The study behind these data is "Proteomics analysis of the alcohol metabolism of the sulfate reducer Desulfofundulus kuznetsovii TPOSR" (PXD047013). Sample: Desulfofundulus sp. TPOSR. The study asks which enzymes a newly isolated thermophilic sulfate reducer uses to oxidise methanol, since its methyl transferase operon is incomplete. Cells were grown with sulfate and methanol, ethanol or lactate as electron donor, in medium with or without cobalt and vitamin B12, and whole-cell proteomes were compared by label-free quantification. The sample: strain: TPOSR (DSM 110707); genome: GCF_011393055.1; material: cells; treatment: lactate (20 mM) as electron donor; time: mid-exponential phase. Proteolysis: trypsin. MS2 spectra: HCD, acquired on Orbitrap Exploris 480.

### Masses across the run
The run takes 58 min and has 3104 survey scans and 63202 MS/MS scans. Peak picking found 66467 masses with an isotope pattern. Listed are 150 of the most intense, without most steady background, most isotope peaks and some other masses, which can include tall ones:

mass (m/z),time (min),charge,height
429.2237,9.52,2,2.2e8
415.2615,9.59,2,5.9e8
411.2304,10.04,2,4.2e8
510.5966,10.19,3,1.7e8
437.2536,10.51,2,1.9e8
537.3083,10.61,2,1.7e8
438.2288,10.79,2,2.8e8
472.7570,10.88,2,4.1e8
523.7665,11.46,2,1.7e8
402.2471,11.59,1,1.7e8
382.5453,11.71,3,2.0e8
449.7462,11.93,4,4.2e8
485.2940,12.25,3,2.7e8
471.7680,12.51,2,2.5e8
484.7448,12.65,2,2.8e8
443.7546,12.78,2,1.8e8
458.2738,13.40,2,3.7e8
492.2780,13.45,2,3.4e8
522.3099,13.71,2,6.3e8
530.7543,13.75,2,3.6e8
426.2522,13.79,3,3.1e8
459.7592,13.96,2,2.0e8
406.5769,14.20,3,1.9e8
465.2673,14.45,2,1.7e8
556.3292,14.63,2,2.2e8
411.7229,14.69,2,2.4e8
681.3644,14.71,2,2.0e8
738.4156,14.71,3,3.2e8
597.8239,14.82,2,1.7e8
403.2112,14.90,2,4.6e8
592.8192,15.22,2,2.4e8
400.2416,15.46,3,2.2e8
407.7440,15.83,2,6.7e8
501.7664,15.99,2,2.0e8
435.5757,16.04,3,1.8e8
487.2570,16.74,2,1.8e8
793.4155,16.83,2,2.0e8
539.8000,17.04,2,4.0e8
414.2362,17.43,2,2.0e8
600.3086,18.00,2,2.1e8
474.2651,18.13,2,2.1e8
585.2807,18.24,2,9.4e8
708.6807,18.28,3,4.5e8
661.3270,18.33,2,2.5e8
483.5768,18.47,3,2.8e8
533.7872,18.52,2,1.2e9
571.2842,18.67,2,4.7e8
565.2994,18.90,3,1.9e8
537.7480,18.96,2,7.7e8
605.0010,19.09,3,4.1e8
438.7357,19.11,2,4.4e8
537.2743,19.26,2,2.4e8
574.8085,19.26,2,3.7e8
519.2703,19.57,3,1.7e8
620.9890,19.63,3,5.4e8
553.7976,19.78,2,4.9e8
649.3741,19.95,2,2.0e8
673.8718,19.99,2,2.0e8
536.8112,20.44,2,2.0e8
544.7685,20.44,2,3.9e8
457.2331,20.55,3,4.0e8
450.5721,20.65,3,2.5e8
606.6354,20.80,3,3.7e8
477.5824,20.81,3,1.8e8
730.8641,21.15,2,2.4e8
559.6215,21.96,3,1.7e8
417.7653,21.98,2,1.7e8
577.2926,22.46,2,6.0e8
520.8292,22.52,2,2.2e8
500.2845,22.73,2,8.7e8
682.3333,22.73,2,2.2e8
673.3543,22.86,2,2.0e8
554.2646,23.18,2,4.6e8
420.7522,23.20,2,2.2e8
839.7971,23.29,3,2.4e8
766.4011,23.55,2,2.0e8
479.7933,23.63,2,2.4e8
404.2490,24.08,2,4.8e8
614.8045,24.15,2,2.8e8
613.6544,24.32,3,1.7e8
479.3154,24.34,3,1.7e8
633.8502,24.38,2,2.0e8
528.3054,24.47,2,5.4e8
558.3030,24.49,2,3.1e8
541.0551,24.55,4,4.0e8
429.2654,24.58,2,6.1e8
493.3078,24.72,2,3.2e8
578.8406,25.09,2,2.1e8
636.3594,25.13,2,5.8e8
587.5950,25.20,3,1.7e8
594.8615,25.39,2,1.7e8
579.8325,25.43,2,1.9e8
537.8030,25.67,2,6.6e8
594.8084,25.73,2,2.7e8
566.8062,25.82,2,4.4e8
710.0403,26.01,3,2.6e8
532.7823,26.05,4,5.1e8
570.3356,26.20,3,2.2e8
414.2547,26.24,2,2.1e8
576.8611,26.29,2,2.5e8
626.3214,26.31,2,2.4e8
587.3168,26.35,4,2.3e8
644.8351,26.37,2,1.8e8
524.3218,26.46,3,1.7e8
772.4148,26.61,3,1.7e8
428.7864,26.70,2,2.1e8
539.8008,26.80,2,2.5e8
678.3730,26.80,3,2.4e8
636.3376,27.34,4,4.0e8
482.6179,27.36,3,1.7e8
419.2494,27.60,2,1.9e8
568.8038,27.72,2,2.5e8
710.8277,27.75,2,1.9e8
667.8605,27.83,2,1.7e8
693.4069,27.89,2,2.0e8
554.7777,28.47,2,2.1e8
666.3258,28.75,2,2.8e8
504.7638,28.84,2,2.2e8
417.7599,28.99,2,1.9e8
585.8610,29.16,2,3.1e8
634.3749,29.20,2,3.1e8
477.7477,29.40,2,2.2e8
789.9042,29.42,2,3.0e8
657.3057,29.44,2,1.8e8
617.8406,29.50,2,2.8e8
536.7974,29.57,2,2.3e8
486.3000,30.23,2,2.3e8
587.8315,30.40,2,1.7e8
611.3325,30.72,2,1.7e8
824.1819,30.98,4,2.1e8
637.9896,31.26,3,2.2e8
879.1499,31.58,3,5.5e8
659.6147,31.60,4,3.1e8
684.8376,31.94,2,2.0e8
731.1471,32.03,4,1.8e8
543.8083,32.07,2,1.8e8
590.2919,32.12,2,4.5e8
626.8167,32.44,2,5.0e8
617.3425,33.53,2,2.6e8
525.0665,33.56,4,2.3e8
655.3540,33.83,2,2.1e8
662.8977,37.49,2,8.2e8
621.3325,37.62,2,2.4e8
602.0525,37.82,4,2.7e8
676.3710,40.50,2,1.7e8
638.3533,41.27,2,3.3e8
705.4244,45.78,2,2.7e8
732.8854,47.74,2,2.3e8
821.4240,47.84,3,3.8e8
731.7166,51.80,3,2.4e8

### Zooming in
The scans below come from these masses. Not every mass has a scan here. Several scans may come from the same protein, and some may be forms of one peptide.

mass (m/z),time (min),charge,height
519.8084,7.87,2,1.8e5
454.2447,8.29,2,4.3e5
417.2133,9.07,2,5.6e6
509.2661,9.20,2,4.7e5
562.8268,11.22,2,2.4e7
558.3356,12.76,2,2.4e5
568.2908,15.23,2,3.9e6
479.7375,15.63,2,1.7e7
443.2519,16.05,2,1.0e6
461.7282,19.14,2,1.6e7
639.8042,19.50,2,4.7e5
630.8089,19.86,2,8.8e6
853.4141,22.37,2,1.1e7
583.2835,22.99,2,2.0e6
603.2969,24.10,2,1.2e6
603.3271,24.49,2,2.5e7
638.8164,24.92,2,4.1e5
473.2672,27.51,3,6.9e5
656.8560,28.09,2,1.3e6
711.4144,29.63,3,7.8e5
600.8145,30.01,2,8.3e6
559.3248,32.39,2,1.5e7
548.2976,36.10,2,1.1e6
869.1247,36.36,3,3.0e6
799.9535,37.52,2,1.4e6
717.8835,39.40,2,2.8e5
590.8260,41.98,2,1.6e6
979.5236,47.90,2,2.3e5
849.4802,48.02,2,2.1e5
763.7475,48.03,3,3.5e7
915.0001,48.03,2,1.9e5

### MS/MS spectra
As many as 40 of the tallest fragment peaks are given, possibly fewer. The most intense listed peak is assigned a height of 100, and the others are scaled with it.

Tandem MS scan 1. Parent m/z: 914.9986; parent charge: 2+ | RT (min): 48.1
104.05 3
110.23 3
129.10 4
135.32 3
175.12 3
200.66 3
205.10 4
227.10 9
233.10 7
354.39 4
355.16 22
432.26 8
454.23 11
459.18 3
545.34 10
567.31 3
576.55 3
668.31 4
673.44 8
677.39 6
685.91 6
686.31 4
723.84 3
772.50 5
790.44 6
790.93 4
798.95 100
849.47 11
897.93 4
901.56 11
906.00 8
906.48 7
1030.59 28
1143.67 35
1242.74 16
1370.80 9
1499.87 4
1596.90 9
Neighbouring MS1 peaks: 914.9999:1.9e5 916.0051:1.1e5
Candidates, best first:
1. MTPEQVIEEVKISGLR	confident
Protein: NADH-quinone oxidoreductase subunit F (SAMN02745219_03254, A0A1M6LVU7, Desulfofundulus thermosubterraneus)
Fragment assignments: 798.95 y14++ | 1143.67 y10 | 1030.59 y9 | 355.16 int(PEQ) | 1242.74 y11 | 849.47 y15++ | 901.56 y8 | 454.23 int(PEQV) | 545.34 y5 | 1370.80 y12 | 1596.90 y14 | 227.10 int(PE) | 673.44 y6 | 432.26 y4 | 906.00 precursor-H2O++ | 906.48 precursor-NH3++ | 233.10 b2 | 790.44 y14-NH3++ | 677.39 y12-NH3++ | 685.91 y12++ | 772.50 y7 | 205.10 a2 | 668.31 b6-H2O | 686.31 b6 | 175.12 y1 | 104.05 immonium M | 567.31 int(PEQVI) | 459.18 b4

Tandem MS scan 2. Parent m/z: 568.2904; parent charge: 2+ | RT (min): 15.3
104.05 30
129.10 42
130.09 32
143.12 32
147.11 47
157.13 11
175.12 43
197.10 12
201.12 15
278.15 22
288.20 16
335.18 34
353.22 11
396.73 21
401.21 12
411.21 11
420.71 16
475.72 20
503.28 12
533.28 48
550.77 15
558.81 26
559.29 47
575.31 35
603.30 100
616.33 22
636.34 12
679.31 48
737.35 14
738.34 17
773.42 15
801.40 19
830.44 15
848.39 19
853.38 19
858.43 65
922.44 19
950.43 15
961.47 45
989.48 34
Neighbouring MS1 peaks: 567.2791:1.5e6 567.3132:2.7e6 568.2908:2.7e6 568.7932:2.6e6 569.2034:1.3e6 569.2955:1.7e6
Candidates, best first:
1. GRGGAGFPTGMK	confident
Protein: NADH-quinone oxidoreductase subunit F (SAMN02745219_03254, A0A1M6LVU7, Desulfofundulus thermosubterraneus)
Fragment assignments: 603.30 b7 | 858.43 b10 | 533.28 y5 | 147.11 y1 | 559.29 precursor-H2O++ | 961.47 a11 | 129.10 y1-H2O | 575.31 a7 | 989.48 b11 | 335.18 y3 | 130.09 y1-NH3 | 104.05 immonium M | 278.15 y2 | 922.44 y10 | 801.40 b9 | 848.39 y9-NH3 | 420.71 b10-H2O++ | 830.44 a10 | 401.21 b9++ | 197.10 b2-NH3

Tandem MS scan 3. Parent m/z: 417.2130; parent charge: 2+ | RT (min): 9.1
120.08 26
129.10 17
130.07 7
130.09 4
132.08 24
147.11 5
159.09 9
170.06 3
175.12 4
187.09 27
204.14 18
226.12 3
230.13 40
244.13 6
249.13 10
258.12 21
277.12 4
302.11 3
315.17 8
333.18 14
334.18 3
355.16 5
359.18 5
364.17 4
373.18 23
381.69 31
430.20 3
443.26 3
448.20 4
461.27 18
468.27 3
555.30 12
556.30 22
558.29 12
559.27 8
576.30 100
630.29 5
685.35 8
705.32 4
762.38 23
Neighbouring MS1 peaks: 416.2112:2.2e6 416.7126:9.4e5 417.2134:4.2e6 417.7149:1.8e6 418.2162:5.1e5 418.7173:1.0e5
Candidates, best first:
1. AWDKEGK	confident
Protein: DNA binding domain-containing protein, excisionase family (SAMN02745219_01704, A0A1M6GEJ8, Desulfofundulus thermosubterraneus)
Fragment assignments: 576.30 y5 | 230.13 a2 | 381.69 y6++ | 373.18 y6-NH3++ | 762.38 y6 | 258.12 b2 | 204.14 y2 | 461.27 y4 | 129.10 y1-H2O | 333.18 y3 | 558.29 y5-H2O | 159.09 immonium W | 315.17 y3-H2O | 244.13 int(DK) | 630.29 b5 | 147.11 y1 | 130.09 y1-NH3 | 430.20 int(DKEG) | 443.26 y4-H2O | 302.11 int(WD)

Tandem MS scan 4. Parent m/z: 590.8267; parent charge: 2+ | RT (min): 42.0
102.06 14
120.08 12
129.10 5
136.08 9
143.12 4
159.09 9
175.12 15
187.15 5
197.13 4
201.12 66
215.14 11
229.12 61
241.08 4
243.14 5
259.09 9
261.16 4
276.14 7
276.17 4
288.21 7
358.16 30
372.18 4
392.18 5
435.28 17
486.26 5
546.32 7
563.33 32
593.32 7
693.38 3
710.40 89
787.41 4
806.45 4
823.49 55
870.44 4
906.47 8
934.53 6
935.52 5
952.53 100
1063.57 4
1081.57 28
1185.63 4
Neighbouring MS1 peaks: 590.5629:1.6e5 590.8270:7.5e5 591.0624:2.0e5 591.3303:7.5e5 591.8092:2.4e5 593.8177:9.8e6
Candidates, best first:
1. VEEIFQFLR	confident
Protein: ATP synthase subunit a (atpB, A0A1M6HNL8, Desulfofundulus thermosubterraneus)
Fragment assignments: 952.53 y7 | 710.40 y5 | 201.12 a2 | 229.12 b2 | 823.49 y6 | 563.33 y4 | 358.16 b3 | 1081.57 y8 | 435.28 y3 | 175.12 y1 | 102.06 immonium E | 120.08 immonium F | 215.14 int(EI-CO) | 259.09 int(EE) | 288.21 y2 | 276.14 int(FQ) | 934.53 y7-H2O | 243.14 int(EI) | 1063.57 y8-H2O | 261.16 int(IF) | 372.18 int(EEI) | 241.08 int(EE-H2O) | 693.38 y5-NH3

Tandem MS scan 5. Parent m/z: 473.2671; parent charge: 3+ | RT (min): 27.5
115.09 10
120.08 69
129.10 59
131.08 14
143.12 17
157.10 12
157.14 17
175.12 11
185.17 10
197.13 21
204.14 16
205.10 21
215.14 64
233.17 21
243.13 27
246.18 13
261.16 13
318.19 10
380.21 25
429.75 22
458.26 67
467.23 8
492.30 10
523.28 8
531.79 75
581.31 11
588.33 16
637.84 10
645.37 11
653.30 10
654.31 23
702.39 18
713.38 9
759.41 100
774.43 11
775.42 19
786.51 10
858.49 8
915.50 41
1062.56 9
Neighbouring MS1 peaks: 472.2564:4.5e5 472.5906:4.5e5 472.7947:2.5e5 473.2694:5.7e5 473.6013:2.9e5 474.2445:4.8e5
Candidates, best first:
1. EIIFGVGGGIRDGK	confident
Protein: NADH-quinone oxidoreductase subunit F (SAMN02745219_03254, A0A1M6LVU7, Desulfofundulus thermosubterraneus)
Fragment assignments: 759.41 y8 | 531.79 y11++ | 120.08 immonium F | 458.26 y10++ | 215.14 a2 | 129.10 y1-H2O | 915.50 y10 | 243.13 b2 | 380.21 y8++ | 429.75 y9++ | 205.10 int(FG) | 233.17 int(IF-CO) | 702.39 y7 | 204.14 y2 | 588.33 y12++ | 261.16 int(IF) | 157.10 int(GV) | 645.37 y6 | 318.19 int(IFG) | 1062.56 y11 | 523.28 y11-NH3++ | 858.49 y9

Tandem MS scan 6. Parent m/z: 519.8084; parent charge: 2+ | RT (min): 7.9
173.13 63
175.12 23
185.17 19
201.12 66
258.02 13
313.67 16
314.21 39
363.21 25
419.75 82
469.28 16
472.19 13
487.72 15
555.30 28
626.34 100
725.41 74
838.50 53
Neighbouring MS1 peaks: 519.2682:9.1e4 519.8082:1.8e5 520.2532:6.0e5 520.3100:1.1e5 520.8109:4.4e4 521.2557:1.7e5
Candidates, best first:
1. TVIVAHKDR	confident
Protein: DNA binding domain-containing protein, excisionase family (SAMN02745219_01704, A0A1M6GEJ8, Desulfofundulus thermosubterraneus)
Fragment assignments: 626.34 y5 | 419.75 y7++ | 725.41 y6 | 201.12 b2 | 173.13 a2 | 838.50 y7 | 314.21 b3 | 555.30 y4 | 363.21 y6++ | 175.12 y1 | 313.67 y5++ | 469.28 y8++

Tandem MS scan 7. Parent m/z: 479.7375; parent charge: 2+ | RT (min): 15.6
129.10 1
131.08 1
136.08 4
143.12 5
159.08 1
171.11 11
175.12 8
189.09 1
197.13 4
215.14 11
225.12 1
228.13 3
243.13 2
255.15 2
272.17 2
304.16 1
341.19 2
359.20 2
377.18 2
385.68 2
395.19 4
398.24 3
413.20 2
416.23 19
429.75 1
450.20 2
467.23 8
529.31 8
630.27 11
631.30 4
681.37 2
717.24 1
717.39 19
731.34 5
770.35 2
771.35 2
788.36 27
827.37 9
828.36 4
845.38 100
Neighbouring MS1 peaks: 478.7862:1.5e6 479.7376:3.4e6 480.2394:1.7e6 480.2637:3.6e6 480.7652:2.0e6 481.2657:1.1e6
Candidates, best first:
1. IGGTYYER	confident
Protein: Probable membrane transporter protein (SAMN02745219_00280, A0A1M6B285, Desulfofundulus thermosubterraneus)
Fragment assignments: 845.38 y7 | 788.36 y6 | 171.11 b2 | 827.37 y7-H2O | 175.12 y1 | 467.23 y3 | 731.34 y5 | 143.12 a2 | 136.08 immonium Y | 228.13 b3 | 385.68 y6-H2O++ | 450.20 y3-NH3 | 770.35 y6-H2O | 131.08 int(GT-CO) | 304.16 y2 | 159.08 int(GT)

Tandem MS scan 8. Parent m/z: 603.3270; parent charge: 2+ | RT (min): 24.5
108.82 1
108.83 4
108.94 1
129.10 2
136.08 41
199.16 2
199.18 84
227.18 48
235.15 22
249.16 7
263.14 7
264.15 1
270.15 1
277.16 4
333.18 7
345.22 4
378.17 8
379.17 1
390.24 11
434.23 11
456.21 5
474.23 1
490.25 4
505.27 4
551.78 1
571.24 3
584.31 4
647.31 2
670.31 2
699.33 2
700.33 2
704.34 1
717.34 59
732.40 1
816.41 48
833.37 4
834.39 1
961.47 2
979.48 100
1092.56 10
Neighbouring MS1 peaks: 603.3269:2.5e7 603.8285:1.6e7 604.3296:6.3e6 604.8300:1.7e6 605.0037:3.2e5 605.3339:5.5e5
Candidates, best first:
1. LLYVDPATGEK	confident
Protein: NADH-quinone oxidoreductase subunit F (SAMN02745219_03254, A0A1M6LVU7, Desulfofundulus thermosubterraneus)
Fragment assignments: 979.48 y9 | 199.18 a2 | 717.34 y7 | 816.41 y8 | 227.18 b2 | 136.08 immonium Y | 235.15 int(YV-CO) | 434.23 y4 | 390.24 b3 | 1092.56 y10 | 378.17 int(YVD) | 263.14 int(YV) | 333.18 y3 | 249.16 int(LY-CO) | 456.21 int(PATGE) | 277.16 int(LY) | 505.27 y5 | 490.25 y9++ | 584.31 y6-H2O | 699.33 y7-H2O | 961.47 y9-H2O | 129.10 y1-H2O | 270.15 int(PAT)

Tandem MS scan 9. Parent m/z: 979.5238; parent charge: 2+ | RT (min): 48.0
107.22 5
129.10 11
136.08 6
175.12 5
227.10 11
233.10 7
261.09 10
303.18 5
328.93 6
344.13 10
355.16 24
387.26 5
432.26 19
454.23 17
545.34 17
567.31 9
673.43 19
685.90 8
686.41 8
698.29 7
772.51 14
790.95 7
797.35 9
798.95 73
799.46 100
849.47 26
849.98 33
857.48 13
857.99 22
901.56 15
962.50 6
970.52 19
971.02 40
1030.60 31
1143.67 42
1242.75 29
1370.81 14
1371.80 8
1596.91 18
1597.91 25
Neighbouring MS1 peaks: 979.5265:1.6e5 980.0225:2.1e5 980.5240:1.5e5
Compared with scan 1, the neutral mass is about 129.05 Da heavier. Shared peaks include that scan's y9, y10, y11, y12, y12++, y14, y14++ and y15++.
Candidates, best first:
1. EMTPEQVIEEVKISGLR	confident
Protein: NADH-quinone oxidoreductase subunit F (SAMN02745219_03254, A0A1M6LVU7, Desulfofundulus thermosubterraneus)
Fragment assignments: 799.46 y14++ 13C | 798.95 y14++ | 1143.67 y10 | 971.02 precursor-NH3++ | 849.98 y15++ 13C | 1030.60 y9 | 1242.75 y11 | 849.47 y15++ | 1597.91 y14 13C | 355.16 int(PEQ) | 970.52 precursor-H2O++ | 673.43 y6 | 432.26 y4 | 1596.91 y14 | 545.34 y5 | 454.23 int(PEQV) | 901.56 y8 | 772.51 y7 | 1370.81 y12 | 227.10 int(PE) | 261.09 b2 | 344.13 b3-H2O | 797.35 b7-H2O | 686.41 y12++ 13C | 685.90 y12++ | 233.10 a2 | 698.29 b6-H2O | 175.12 y1

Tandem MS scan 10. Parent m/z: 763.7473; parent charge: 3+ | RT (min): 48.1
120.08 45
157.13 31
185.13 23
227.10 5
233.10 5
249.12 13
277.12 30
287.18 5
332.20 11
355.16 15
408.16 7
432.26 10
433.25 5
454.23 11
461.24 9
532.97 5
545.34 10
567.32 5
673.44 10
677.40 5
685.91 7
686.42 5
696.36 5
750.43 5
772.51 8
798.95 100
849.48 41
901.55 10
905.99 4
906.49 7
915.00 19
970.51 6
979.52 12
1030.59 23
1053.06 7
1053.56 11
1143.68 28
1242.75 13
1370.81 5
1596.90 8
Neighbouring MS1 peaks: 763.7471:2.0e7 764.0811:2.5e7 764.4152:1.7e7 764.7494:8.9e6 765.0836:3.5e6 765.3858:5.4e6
Compared with scan 9, the neutral mass is about 331.19 Da heavier. Recurring here: that scan's y9, y10, y11, y12, y12++, y14, y14++ and y15++.
Candidates, best first:
1. ALFEMTPEQVIEEVKISGLR	confident
Protein: NADH-quinone oxidoreductase subunit F (SAMN02745219_03254, A0A1M6LVU7, Desulfofundulus thermosubterraneus)
Fragment assignments: 798.95 y14++ | 120.08 immonium F | 849.48 y15++ | 157.13 a2 | 277.12 int(FE) | 1143.68 y10 | 185.13 b2 | 1030.59 y9 | 915.00 y16++ | 355.16 int(PEQ) | 249.12 int(FE-CO) | 1242.75 y11 | 979.52 y17++ | 332.20 b3 | 454.23 int(PEQV) | 1053.56 y18++ 13C | 432.26 y4 | 673.44 y6 | 901.55 y8 | 545.34 y5 | 461.24 b4 | 1596.90 y14 | 772.51 y7 | 685.91 y12++ | 906.49 y16-NH3++ | 408.16 int(FEM) | 1053.06 y18++ | 970.51 y17-H2O++ | 750.43 y13++ | 227.10 int(PE) | 1370.81 y12 | 677.40 y12-NH3++ | 233.10 int(MT) | 567.32 int(PEQVI) | 905.99 y16-H2O++

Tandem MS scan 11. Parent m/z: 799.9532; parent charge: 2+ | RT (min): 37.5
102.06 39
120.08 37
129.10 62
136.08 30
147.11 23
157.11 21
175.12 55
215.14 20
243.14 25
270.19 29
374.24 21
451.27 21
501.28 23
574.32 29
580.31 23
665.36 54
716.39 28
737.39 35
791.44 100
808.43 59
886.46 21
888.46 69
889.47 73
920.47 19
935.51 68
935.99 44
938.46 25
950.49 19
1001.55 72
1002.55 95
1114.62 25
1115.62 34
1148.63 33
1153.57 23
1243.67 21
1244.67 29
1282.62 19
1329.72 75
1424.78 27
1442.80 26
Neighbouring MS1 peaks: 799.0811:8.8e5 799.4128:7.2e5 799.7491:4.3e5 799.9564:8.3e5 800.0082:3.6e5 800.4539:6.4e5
Candidates, best first:
1. RLPPAELLEELYR	confident
Protein: ATP-dependent helicase/nuclease subunit A (addA, A0A1M6H9V7, Desulfofundulus thermosubterraneus)
Fragment assignments: 791.44 precursor-NH3++ | 1002.55 b9-NH3 | 1329.72 y11 | 935.51 y7 | 175.12 y1 | 665.36 y11++ | 102.06 immonium E | 1148.63 b10 | 136.08 immonium Y | 270.19 b2 | 1424.78 b12 | 1442.80 y12 | 243.14 int(EL) | 580.31 y4 | 157.11 y1-H2O | 451.27 y3 | 215.14 int(EL-CO)

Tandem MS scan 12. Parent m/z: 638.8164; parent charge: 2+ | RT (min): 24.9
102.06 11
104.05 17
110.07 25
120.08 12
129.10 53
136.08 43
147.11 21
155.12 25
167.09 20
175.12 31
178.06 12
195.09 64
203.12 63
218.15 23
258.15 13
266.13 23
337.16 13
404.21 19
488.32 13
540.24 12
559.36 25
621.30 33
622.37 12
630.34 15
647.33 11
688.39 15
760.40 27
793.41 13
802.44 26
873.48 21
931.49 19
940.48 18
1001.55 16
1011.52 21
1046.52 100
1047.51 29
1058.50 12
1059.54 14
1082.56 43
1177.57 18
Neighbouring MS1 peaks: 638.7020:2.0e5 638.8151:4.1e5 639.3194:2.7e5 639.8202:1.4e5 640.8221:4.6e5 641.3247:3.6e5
Candidates, best first:
1. VMDENEASLLR	confident
Protein: ATP-dependent helicase/nuclease subunit A (addA, A0A1M6H9V7, Desulfofundulus thermosubterraneus)
Fragment assignments: 1046.52 y9 | 203.12 a2 | 175.12 y1 | 802.44 y7 | 559.36 y5 | 931.49 y8 | 1177.57 y10 | 104.05 immonium M | 688.39 y6 | 488.32 y4 | 102.06 immonium E

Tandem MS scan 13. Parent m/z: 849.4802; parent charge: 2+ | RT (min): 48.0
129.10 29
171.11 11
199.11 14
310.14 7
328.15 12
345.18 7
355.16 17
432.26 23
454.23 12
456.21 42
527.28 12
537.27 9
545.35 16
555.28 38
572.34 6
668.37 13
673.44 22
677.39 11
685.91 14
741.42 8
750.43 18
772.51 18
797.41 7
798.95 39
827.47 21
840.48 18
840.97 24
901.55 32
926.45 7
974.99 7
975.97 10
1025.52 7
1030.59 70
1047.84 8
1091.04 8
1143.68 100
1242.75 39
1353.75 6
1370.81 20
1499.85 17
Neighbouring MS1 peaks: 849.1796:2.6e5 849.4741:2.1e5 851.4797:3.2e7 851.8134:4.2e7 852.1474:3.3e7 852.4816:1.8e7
Against scan 1, this peptide measures about 131.04 Da lighter. The peaks in common include that scan's y7, y8, y9, y10, y11, y12, y12++ and y14++. Shifted by that mass: scan 1's b4 to 328.15 (b3 here), b6 to 555.28 (b5 here).
Candidates, best first:
1. TPEQVIEEVKISGLR	confident
Protein: NADH-quinone oxidoreductase subunit F (SAMN02745219_03254, A0A1M6LVU7, Desulfofundulus thermosubterraneus)
Fragment assignments: 1143.68 y10 | 1030.59 y9 | 456.21 b4 | 798.95 y14++ | 1242.75 y11 | 555.28 b5 | 901.55 y8 | 840.97 precursor-NH3++ | 432.26 y4 | 673.44 y6 | 1370.81 y12 | 772.51 y7 | 750.43 y13++ | 840.48 precursor-H2O++ | 1499.85 y13 | 355.16 int(PEQ) | 545.35 y5 | 199.11 b2 | 685.91 y12++ | 668.37 b6 | 328.15 b3 | 527.28 a5 | 454.23 int(PEQV) | 677.39 y12-NH3++ | 171.11 a2 | 537.27 b5-H2O | 741.42 y13-H2O++ | 926.45 b8 | 797.41 b7 | 1025.52 b9 | 310.14 b3-H2O | 572.34 y10++

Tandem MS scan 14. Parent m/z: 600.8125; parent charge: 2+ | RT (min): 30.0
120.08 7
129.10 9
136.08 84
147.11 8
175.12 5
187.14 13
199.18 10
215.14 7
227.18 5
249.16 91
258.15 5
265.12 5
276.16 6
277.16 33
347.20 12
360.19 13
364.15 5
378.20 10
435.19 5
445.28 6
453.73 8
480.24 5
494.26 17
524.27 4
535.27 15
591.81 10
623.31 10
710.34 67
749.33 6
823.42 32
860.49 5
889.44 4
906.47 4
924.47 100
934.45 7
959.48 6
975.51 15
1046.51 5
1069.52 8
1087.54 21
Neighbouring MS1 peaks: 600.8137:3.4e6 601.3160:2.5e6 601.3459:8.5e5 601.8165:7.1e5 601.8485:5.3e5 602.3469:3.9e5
Candidates, best first:
1. LYTISEFAEK	confident
Protein: DNA binding domain-containing protein, excisionase family (SAMN02745219_01704, A0A1M6GEJ8, Desulfofundulus thermosubterraneus)
Fragment assignments: 924.47 y8 | 249.16 a2 | 136.08 immonium Y | 710.34 y6 | 277.16 b2 | 823.42 y7 | 1087.54 y9 | 494.26 y4 | 535.27 y9-H2O++ | 360.19 b3-H2O | 187.14 int(TI-CO) | 347.20 y3 | 378.20 b3 | 591.81 precursor-H2O++ | 623.31 y5 | 129.10 y1-H2O | 453.73 y8-H2O++ | 147.11 y1 | 1069.52 y9-H2O | 120.08 immonium F | 215.14 int(TI) | 276.16 y2 | 364.15 int(SEF) | 265.12 int(YT) | 435.19 int(SEFA) | 258.15 y2-H2O | 906.47 y8-H2O

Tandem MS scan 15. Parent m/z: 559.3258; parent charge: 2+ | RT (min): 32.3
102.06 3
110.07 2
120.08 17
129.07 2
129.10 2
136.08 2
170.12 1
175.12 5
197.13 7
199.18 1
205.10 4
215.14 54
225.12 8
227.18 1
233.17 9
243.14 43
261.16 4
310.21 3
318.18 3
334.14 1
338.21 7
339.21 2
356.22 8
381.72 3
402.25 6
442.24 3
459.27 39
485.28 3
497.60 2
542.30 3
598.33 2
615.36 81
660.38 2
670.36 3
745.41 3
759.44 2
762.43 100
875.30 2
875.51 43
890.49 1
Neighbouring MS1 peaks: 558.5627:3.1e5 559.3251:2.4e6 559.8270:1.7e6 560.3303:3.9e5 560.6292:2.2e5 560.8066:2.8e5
Compared with scan 5, the neutral mass is about 300.14 Da lighter. Shared peaks include scan 5's b2. Moved by the same mass, divided by the ion's charge: that scan's y7 to 402.25 (y4 here), y8 to 459.27 (y5 here), y10 to 615.36 (y7 here), y11 to 762.43 (y8 here), y11++ to 381.72 (y8++ here).
Candidates, best first:
1. EIIFGVGGGIR	confident
Protein: NADH-quinone oxidoreductase subunit F (SAMN02745219_03254, A0A1M6LVU7, Desulfofundulus thermosubterraneus)
Fragment assignments: 762.43 y8 | 615.36 y7 | 215.14 a2 | 875.51 y9 | 243.14 b2 | 459.27 y5 | 120.08 immonium F | 233.17 int(IF-CO) | 356.22 b3 | 225.12 b2-H2O | 338.21 b3-H2O | 402.25 y4 | 175.12 y1 | 261.16 int(IF) | 205.10 int(FG) | 318.18 int(IFG) | 745.41 y8-NH3 | 542.30 b5-H2O | 485.28 b4-H2O | 442.24 y5-NH3 | 381.72 y8++ | 102.06 a1 | 598.33 y7-NH3 | 199.18 int(II-CO) | 227.18 int(II)

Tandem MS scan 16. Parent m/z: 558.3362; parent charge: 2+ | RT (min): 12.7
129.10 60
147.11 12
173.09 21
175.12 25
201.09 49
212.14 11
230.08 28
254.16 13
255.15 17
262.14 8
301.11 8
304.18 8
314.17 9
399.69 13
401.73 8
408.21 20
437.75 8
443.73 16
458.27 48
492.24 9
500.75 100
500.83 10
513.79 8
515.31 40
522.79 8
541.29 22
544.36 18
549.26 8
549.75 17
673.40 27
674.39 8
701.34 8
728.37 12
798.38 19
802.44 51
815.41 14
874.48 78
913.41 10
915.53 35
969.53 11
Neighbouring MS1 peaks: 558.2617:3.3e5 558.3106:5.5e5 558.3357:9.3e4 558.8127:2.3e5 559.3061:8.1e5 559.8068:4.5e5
Candidates, best first: unidentified

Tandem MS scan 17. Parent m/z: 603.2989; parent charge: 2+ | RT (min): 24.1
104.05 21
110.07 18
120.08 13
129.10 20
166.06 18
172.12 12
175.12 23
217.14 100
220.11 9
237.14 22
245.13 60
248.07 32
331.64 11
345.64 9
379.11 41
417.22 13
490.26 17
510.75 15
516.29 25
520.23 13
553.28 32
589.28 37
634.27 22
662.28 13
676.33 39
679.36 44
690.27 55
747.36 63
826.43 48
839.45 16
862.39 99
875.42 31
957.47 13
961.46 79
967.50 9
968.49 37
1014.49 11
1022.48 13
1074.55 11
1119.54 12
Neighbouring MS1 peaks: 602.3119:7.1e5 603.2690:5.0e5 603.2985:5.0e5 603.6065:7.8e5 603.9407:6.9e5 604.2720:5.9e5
Candidates, best first:
1. MLVDAGESLDR	confident
Protein: Integrase/recombinase XerC (SAMN02745219_03025, A0A1M6L0W6, Desulfofundulus thermosubterraneus)
Fragment assignments: 217.14 a2 | 862.39 y8 | 961.46 y9 | 747.36 y7 | 245.13 b2 | 676.33 y6 | 175.12 y1 | 104.05 immonium M | 490.26 y4 | 1074.55 y10

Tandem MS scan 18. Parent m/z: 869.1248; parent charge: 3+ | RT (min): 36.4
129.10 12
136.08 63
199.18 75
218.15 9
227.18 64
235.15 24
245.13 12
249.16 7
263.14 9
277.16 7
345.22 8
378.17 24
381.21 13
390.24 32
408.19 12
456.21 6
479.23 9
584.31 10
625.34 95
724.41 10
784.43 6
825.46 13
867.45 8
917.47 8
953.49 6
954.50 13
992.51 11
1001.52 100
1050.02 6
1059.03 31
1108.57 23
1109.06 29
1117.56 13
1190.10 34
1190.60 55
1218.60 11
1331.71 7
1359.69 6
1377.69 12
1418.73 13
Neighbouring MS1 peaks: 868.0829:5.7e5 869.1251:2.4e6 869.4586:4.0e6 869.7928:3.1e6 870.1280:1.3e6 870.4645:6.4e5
Against scan 8, this peptide measures about 1399.71 Da heavier. Recurring here: scan 8's b2 and b3. Moved by the same mass, divided by the ion's charge: that scan's y9++ to 1190.10 (y21++ here).
Candidates, best first:
1. LLYVDPATGEKSLTYETVPFYAK	confident
Protein: NADH-quinone oxidoreductase subunit F (SAMN02745219_03254, A0A1M6LVU7, Desulfofundulus thermosubterraneus)
Fragment assignments: 1001.52 y18++ | 625.34 y5 | 199.18 a2 | 227.18 b2 | 136.08 immonium Y | 1190.60 y21++ 13C | 1190.10 y21++ | 390.24 b3 | 1059.03 y19++ | 378.17 int(YVD) | 235.15 int(YV-CO) | 1108.57 y20++ | 825.46 y7 | 1117.56 y9 | 1418.73 y12 | 954.50 y8 | 381.21 y3 | 129.10 y1-H2O | 408.19 int(PFY) | 245.13 int(PF) | 992.51 y18-H2O++ | 1218.60 y10 | 584.31 int(PATGEK) | 724.41 y6 | 263.14 int(YV) | 479.23 int(PFYA) | 218.15 y2 | 917.47 y16++ | 1331.71 y11 | 277.16 int(LY) | 249.16 int(LY-CO) | 1050.02 y19-H2O++ | 456.21 int(PATGE)

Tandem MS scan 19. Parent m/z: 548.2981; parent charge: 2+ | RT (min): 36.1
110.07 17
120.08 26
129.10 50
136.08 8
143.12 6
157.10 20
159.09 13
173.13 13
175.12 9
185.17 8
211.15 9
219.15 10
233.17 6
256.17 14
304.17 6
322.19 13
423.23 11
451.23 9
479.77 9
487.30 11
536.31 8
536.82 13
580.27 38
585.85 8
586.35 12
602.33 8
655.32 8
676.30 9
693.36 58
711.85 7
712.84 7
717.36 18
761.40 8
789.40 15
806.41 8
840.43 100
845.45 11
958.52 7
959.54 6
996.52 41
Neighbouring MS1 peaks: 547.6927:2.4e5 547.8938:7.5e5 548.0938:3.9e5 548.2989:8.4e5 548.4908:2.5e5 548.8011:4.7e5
Candidates, best first:
1. VGVFLEEFR	confident
Protein: ATP-dependent helicase/nuclease subunit A (addA, A0A1M6H9V7, Desulfofundulus thermosubterraneus)
Fragment assignments: 840.43 y6 | 693.36 y5 | 129.10 a2 | 996.52 y8 | 580.27 y4 | 120.08 immonium F | 157.10 b2 | 256.17 b3 | 322.19 y2 | 451.23 y3 | 175.12 y1 | 304.17 int(GVF)
Further peaks fit a co-eluting peptide: RPDGSYIKFDENAAVIIKDDKSPR/5 at m/z 547.69, with 487.30 y4 | 602.33 y5 | 676.30 b6 | 717.36 y6 | 845.45 y7

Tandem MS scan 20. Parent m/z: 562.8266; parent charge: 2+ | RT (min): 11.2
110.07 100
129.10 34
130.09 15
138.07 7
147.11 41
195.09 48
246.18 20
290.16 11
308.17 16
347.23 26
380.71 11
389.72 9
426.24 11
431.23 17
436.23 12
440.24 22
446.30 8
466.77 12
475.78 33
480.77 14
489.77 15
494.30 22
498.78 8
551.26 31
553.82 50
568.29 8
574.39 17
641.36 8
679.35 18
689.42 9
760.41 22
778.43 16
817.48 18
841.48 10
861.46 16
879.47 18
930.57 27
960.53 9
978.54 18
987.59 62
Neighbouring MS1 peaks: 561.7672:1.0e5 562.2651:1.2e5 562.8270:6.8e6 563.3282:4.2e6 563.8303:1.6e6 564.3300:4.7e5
Candidates, best first: unidentified

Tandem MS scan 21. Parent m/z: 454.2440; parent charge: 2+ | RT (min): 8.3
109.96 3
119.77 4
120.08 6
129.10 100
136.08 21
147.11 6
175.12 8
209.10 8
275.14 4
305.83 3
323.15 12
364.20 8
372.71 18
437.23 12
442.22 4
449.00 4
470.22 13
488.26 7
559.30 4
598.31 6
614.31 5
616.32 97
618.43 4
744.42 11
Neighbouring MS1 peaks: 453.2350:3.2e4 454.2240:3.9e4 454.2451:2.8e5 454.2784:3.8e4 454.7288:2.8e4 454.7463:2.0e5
Candidates, best first:
1. YKGAGHFK	confident
Protein: ATP synthase subunit a (atpB, A0A1M6HNL8, Desulfofundulus thermosubterraneus)
Fragment assignments: 129.10 y1-H2O | 616.32 y6 | 136.08 immonium Y | 372.71 y7++ | 323.15 int(GAGH) | 744.42 y7 | 364.20 y7-NH3++ | 488.26 y4 | 120.08 immonium F | 147.11 y1 | 614.31 b6 | 559.30 y5 | 275.14 b2-NH3

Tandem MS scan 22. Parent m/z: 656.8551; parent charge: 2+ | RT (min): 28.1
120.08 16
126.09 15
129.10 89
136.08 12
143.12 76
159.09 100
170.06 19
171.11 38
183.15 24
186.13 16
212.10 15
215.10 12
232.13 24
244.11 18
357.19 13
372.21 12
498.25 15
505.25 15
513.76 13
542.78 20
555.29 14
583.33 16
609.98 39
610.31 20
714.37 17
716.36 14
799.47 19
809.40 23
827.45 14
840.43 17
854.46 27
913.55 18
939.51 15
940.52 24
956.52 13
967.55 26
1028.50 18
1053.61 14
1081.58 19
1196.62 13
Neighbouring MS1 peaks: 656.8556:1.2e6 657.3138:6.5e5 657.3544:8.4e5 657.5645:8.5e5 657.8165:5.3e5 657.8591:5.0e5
Candidates, best first:
1. GLWGKPTNINNV	possible
2. GLWGKPTNLNNV	unlikely
I/L variants: identical fragment masses.
Protein: NADH-quinone oxidoreductase subunit F (SAMN02745219_03254, A0A1M6LVU7, Desulfofundulus thermosubterraneus), if the peptide is right
Fragment assignments, taking the likeliest candidate: 159.09 immonium W | 143.12 a2 | 171.11 b2 | 854.46 b8 | 967.55 b9 | 232.13 y2 | 1081.58 b10 | 939.51 y9-NH3 | 956.52 y9 | 357.19 b3 | 215.10 y2-NH3 | 372.21 int(WGK)

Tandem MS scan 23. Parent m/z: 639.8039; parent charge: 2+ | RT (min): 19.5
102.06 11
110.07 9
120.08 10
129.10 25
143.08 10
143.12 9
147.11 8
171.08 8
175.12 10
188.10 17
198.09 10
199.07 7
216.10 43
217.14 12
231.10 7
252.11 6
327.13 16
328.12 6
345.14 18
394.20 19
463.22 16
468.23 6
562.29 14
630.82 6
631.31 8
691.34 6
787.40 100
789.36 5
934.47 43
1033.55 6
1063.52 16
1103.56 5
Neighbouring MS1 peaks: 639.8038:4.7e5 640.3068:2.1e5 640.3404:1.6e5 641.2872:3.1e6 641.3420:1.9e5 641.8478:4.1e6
Candidates, best first:
1. NTEFPQVGGSDK	confident
Protein: Probable membrane transporter protein (SAMN02745219_00280, A0A1M6B285, Desulfofundulus thermosubterraneus)
Fragment assignments: 787.40 y8 | 216.10 b2 | 934.47 y9 | 129.10 y1-H2O | 394.20 y8++ | 345.14 b3 | 188.10 a2 | 327.13 b3-H2O | 1063.52 y10 | 463.22 y5 | 562.29 y6 | 102.06 immonium E | 198.09 b2-H2O | 120.08 immonium F | 147.11 y1 | 231.10 int(TE) | 199.07 b2-NH3 | 328.12 b3-NH3

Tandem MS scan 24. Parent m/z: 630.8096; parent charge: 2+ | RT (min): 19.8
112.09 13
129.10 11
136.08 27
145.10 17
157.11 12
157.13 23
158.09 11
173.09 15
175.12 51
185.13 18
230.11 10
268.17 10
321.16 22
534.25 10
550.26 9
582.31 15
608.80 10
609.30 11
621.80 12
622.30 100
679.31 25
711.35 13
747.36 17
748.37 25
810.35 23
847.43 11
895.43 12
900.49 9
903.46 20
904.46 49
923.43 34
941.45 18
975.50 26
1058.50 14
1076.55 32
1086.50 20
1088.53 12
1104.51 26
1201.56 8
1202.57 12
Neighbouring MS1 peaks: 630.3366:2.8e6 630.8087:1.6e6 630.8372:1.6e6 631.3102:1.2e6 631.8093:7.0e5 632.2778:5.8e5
Candidates, best first:
1. RYTEEMLYR	confident
Protein: DNA binding domain-containing protein, excisionase family (SAMN02745219_01704, A0A1M6GEJ8, Desulfofundulus thermosubterraneus)
Fragment assignments: 622.30 precursor-NH3++ | 175.12 y1 | 923.43 b7 | 136.08 immonium Y | 1104.51 y8 | 679.31 b5 | 810.35 b6 | 321.16 y2-NH3 | 1086.50 b8 | 941.45 y7 | 582.31 y4 | 1058.50 a8 | 711.35 y5 | 112.09 immonium R-NH3 | 895.43 a7 | 621.80 precursor-H2O++ | 157.11 y1-H2O | 158.09 y1-NH3 | 550.26 b4

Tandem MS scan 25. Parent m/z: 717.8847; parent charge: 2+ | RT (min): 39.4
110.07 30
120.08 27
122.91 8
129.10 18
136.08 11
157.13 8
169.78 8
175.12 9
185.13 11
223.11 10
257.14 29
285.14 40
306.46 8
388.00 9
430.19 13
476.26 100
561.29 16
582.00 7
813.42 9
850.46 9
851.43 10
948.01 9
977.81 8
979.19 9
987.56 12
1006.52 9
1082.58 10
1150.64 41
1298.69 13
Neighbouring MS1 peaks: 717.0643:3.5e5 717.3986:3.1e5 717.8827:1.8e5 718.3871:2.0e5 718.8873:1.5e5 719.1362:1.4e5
Candidates, best first:
1. HFYLLGLDPGFR	probable
Protein: ATP-dependent helicase/nuclease subunit A (addA, A0A1M6H9V7, Desulfofundulus thermosubterraneus)
Fragment assignments: 476.26 y4 | 1150.64 y10 | 285.14 b2 | 110.07 immonium H | 257.14 a2 | 120.08 immonium F | 561.29 b4 | 430.19 b3-H2O | 136.08 immonium Y | 175.12 y1

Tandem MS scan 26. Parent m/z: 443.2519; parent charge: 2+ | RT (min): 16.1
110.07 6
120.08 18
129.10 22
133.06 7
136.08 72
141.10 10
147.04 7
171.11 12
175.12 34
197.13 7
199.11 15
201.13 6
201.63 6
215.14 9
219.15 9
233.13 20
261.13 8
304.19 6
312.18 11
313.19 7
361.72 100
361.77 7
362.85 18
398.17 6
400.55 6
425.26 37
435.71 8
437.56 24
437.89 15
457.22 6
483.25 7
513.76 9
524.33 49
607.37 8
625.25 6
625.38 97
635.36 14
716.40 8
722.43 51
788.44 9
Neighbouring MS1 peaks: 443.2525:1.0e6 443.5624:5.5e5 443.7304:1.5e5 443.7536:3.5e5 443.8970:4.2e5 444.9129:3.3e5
Candidates, best first:
1. YPTVLHR	confident
Protein: ATP-dependent helicase/nuclease subunit A (addA, A0A1M6H9V7, Desulfofundulus thermosubterraneus)
Fragment assignments: 361.72 y6++ | 625.38 y5 | 136.08 immonium Y | 722.43 y6 | 524.33 y4 | 425.26 y3 | 175.12 y1 | 233.13 a2 | 199.11 int(PT) | 171.11 int(PT-CO) | 312.18 y2 | 261.13 b2 | 607.37 y5-H2O | 313.19 y5++ | 110.07 immonium H | 201.13 int(TV) | 304.19 y5-H2O++

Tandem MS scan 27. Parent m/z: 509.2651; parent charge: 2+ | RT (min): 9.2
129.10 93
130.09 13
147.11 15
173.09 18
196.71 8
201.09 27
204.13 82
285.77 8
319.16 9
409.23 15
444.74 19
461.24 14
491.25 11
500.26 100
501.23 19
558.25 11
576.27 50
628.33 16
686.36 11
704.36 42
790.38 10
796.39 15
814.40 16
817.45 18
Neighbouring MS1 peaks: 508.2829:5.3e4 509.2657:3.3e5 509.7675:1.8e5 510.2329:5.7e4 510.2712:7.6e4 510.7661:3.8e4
Candidates, best first:
1. EALKN(deam)AADGK	confident
Protein: DNA binding domain-containing protein, excisionase family (SAMN02745219_01704, A0A1M6GEJ8, Desulfofundulus thermosubterraneus)
Fragment assignments: 500.26 precursor-H2O++ | 129.10 y1-H2O | 204.13 y2 | 576.27 y6 | 704.36 y7 | 201.09 b2 | 444.74 y9++ | 817.45 y8 | 173.09 a2 | 814.40 b8 | 628.33 b6 | 409.23 y8++ | 796.39 b8-H2O | 147.11 y1 | 461.24 y5 | 130.09 y1-NH3 | 686.36 y7-H2O | 558.25 y6-H2O | 319.16 y3

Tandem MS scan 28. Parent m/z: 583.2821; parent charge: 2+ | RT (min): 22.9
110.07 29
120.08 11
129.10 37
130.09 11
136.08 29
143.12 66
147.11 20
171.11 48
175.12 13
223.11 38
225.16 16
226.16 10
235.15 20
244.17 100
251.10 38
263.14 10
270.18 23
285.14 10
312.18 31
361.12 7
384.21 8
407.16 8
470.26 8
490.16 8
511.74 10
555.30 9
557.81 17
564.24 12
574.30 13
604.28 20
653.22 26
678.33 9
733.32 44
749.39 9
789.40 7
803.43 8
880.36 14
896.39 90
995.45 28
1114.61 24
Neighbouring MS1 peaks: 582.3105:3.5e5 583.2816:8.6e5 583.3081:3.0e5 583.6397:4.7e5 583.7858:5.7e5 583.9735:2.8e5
Candidates, best first:
1. GLVYENMDPK	confident
Protein: ATP synthase subunit a (atpB, A0A1M6HNL8, Desulfofundulus thermosubterraneus)
Fragment assignments: 244.17 y2 | 896.39 y7 | 143.12 a2 | 171.11 b2 | 733.32 y6 | 129.10 y1-H2O | 136.08 immonium Y | 995.45 y8 | 270.18 b3 | 147.11 y1 | 604.28 y5 | 235.15 int(VY-CO) | 130.09 y1-NH3 | 226.16 y2-H2O | 263.14 int(VY) | 490.16 int(ENMD) | 407.16 int(YEN) | 361.12 int(NMD)

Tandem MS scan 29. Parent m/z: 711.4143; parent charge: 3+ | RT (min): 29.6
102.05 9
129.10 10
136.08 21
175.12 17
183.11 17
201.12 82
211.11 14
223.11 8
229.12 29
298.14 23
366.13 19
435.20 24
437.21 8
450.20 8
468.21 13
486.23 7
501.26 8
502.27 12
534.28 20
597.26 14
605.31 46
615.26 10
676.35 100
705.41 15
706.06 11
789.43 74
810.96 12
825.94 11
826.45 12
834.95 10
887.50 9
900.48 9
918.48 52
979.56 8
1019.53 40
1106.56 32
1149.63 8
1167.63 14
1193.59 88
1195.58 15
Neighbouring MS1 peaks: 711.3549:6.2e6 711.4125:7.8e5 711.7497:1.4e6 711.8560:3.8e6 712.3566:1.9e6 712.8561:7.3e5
Candidates, best first:
1. EILRPEELQLVRPAEIAR	possible
Protein: ATP-dependent helicase/nuclease subunit A (addA, A0A1M6H9V7, Desulfofundulus thermosubterraneus), if the peptide is right
Fragment assignments: 175.12 y1 | 705.41 precursor-H2O+++ | 810.96 y14++ | 102.05 a1 | 887.50 b15++ | 979.56 b17++

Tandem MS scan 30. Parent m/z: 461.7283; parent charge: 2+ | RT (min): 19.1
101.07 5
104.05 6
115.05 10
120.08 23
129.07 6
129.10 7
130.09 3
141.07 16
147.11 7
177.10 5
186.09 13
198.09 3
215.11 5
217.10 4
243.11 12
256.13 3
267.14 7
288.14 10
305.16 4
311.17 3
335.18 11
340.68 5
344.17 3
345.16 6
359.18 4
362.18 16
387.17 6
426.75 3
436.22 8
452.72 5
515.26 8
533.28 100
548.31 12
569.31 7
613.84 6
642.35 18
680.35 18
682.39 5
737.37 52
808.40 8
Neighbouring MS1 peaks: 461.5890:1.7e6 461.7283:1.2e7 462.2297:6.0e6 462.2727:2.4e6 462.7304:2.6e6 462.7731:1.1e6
Relative to scan 2, this peptide measures about 213.12 Da lighter. The peaks in common include scan 2's y1, y3 and y5.
Candidates, best first:
1. GGAGFPTGMK	confident
Protein: NADH-quinone oxidoreductase subunit F (SAMN02745219_03254, A0A1M6LVU7, Desulfofundulus thermosubterraneus)
Fragment assignments: 533.28 y5 | 737.37 y7 | 120.08 immonium F | 680.35 y6 | 186.09 b3 | 243.11 b4 | 335.18 y3 | 115.05 b2 | 436.22 y4 | 808.40 y8 | 515.26 y5-H2O | 267.14 y5++ | 147.11 y1 | 129.10 y1-H2O | 387.17 int(PTGM) | 104.05 immonium M | 129.07 int(GA) | 215.11 a4 | 452.72 precursor-H2O++ | 101.07 int(GA-CO) | 340.68 y6++ | 256.13 int(PTG) | 130.09 y1-NH3

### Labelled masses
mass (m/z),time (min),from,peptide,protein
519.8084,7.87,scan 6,TVIVAHKDR,"DNA binding domain-containing protein, excisionase family (A0A1M6GEJ8)"
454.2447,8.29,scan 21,YKGAGHFK,atpB
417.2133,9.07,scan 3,AWDKEGK,"DNA binding domain-containing protein, excisionase family (A0A1M6GEJ8)"
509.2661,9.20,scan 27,EALKN(deam)AADGK,"DNA binding domain-containing protein, excisionase family (A0A1M6GEJ8)"
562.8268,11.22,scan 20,no label,-
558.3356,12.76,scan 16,no label,-
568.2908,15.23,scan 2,GRGGAGFPTGMK,NADH-quinone oxidoreductase subunit F (A0A1M6LVU7)
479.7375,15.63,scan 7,IGGTYYER,Probable membrane transporter protein (A0A1M6B285)
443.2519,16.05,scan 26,YPTVLHR,addA
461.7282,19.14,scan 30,GGAGFPTGMK,NADH-quinone oxidoreductase subunit F (A0A1M6LVU7)
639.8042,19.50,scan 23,NTEFPQVGGSDK,Probable membrane transporter protein (A0A1M6B285)
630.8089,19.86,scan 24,RYTEEMLYR,"DNA binding domain-containing protein, excisionase family (A0A1M6GEJ8)"
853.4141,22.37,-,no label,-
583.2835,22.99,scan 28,GLVYENMDPK,atpB
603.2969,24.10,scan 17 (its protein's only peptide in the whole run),MLVDAGESLDR,Integrase/recombinase XerC (A0A1M6L0W6) (rests on one peptide)
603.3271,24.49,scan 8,LLYVDPATGEK,NADH-quinone oxidoreductase subunit F (A0A1M6LVU7)
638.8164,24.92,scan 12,VMDENEASLLR,addA
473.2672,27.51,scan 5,EIIFGVGGGIRDGK,NADH-quinone oxidoreductase subunit F (A0A1M6LVU7)
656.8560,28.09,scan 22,GLWGKPTNINNV (uncertain),"NADH-quinone oxidoreductase subunit F (A0A1M6LVU7), if the peptide is right"
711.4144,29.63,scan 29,EILRPEELQLVRPAEIAR (uncertain),"addA, if the peptide is right"
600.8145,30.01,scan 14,LYTISEFAEK,"DNA binding domain-containing protein, excisionase family (A0A1M6GEJ8)"
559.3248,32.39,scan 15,EIIFGVGGGIR,NADH-quinone oxidoreductase subunit F (A0A1M6LVU7)
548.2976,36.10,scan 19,VGVFLEEFR,addA
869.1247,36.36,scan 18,LLYVDPATGEKSLTYETVPFYAK,NADH-quinone oxidoreductase subunit F (A0A1M6LVU7)
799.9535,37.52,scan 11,RLPPAELLEELYR,addA
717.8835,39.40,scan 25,HFYLLGLDPGFR,addA
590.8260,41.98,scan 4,VEEIFQFLR,atpB
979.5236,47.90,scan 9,EMTPEQVIEEVKISGLR,NADH-quinone oxidoreductase subunit F (A0A1M6LVU7)
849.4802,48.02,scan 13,TPEQVIEEVKISGLR,NADH-quinone oxidoreductase subunit F (A0A1M6LVU7)
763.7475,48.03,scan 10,ALFEMTPEQVIEEVKISGLR,NADH-quinone oxidoreductase subunit F (A0A1M6LVU7)
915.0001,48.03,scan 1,MTPEQVIEEVKISGLR,NADH-quinone oxidoreductase subunit F (A0A1M6LVU7)

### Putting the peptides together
- Scans 1, 2, 5, 8, 9, 10, 13, 15, 18 and 30: 10 peptides of NADH-quinone oxidoreductase subunit F (SAMN02745219_03254, A0A1M6LVU7, Desulfofundulus thermosubterraneus). These scans cover residues 145-167, 199-230 and 429-442 of its 650 residues. Scan 22 may belong here too.
- Scans 3, 6, 14, 24 and 27: 5 peptides of DNA binding domain-containing protein, excisionase family (SAMN02745219_01704, A0A1M6GEJ8, Desulfofundulus thermosubterraneus). These scans cover residues 3-12, 22-28, 40-48, 126-134 and 201-210 of its 218 residues.
- Scans 4, 21 and 28: 3 peptides of ATP synthase subunit a (atpB, A0A1M6HNL8, Desulfofundulus thermosubterraneus). These scans cover residues 71-89 and 145-152 of its 246 residues.
- Scans 7 and 23: 2 peptides of Probable membrane transporter protein (SAMN02745219_00280, A0A1M6B285, Desulfofundulus thermosubterraneus). These scans cover residues 159-170 and 177-184 of its 317 residues.
- Scans 11, 12, 19, 25 and 26: 5 peptides of ATP-dependent helicase/nuclease subunit A (addA, A0A1M6H9V7, Desulfofundulus thermosubterraneus). These scans cover residues 115-137, 628-636, 741-753 and 877-883 of its 1304 residues. Scan 29 may belong here too.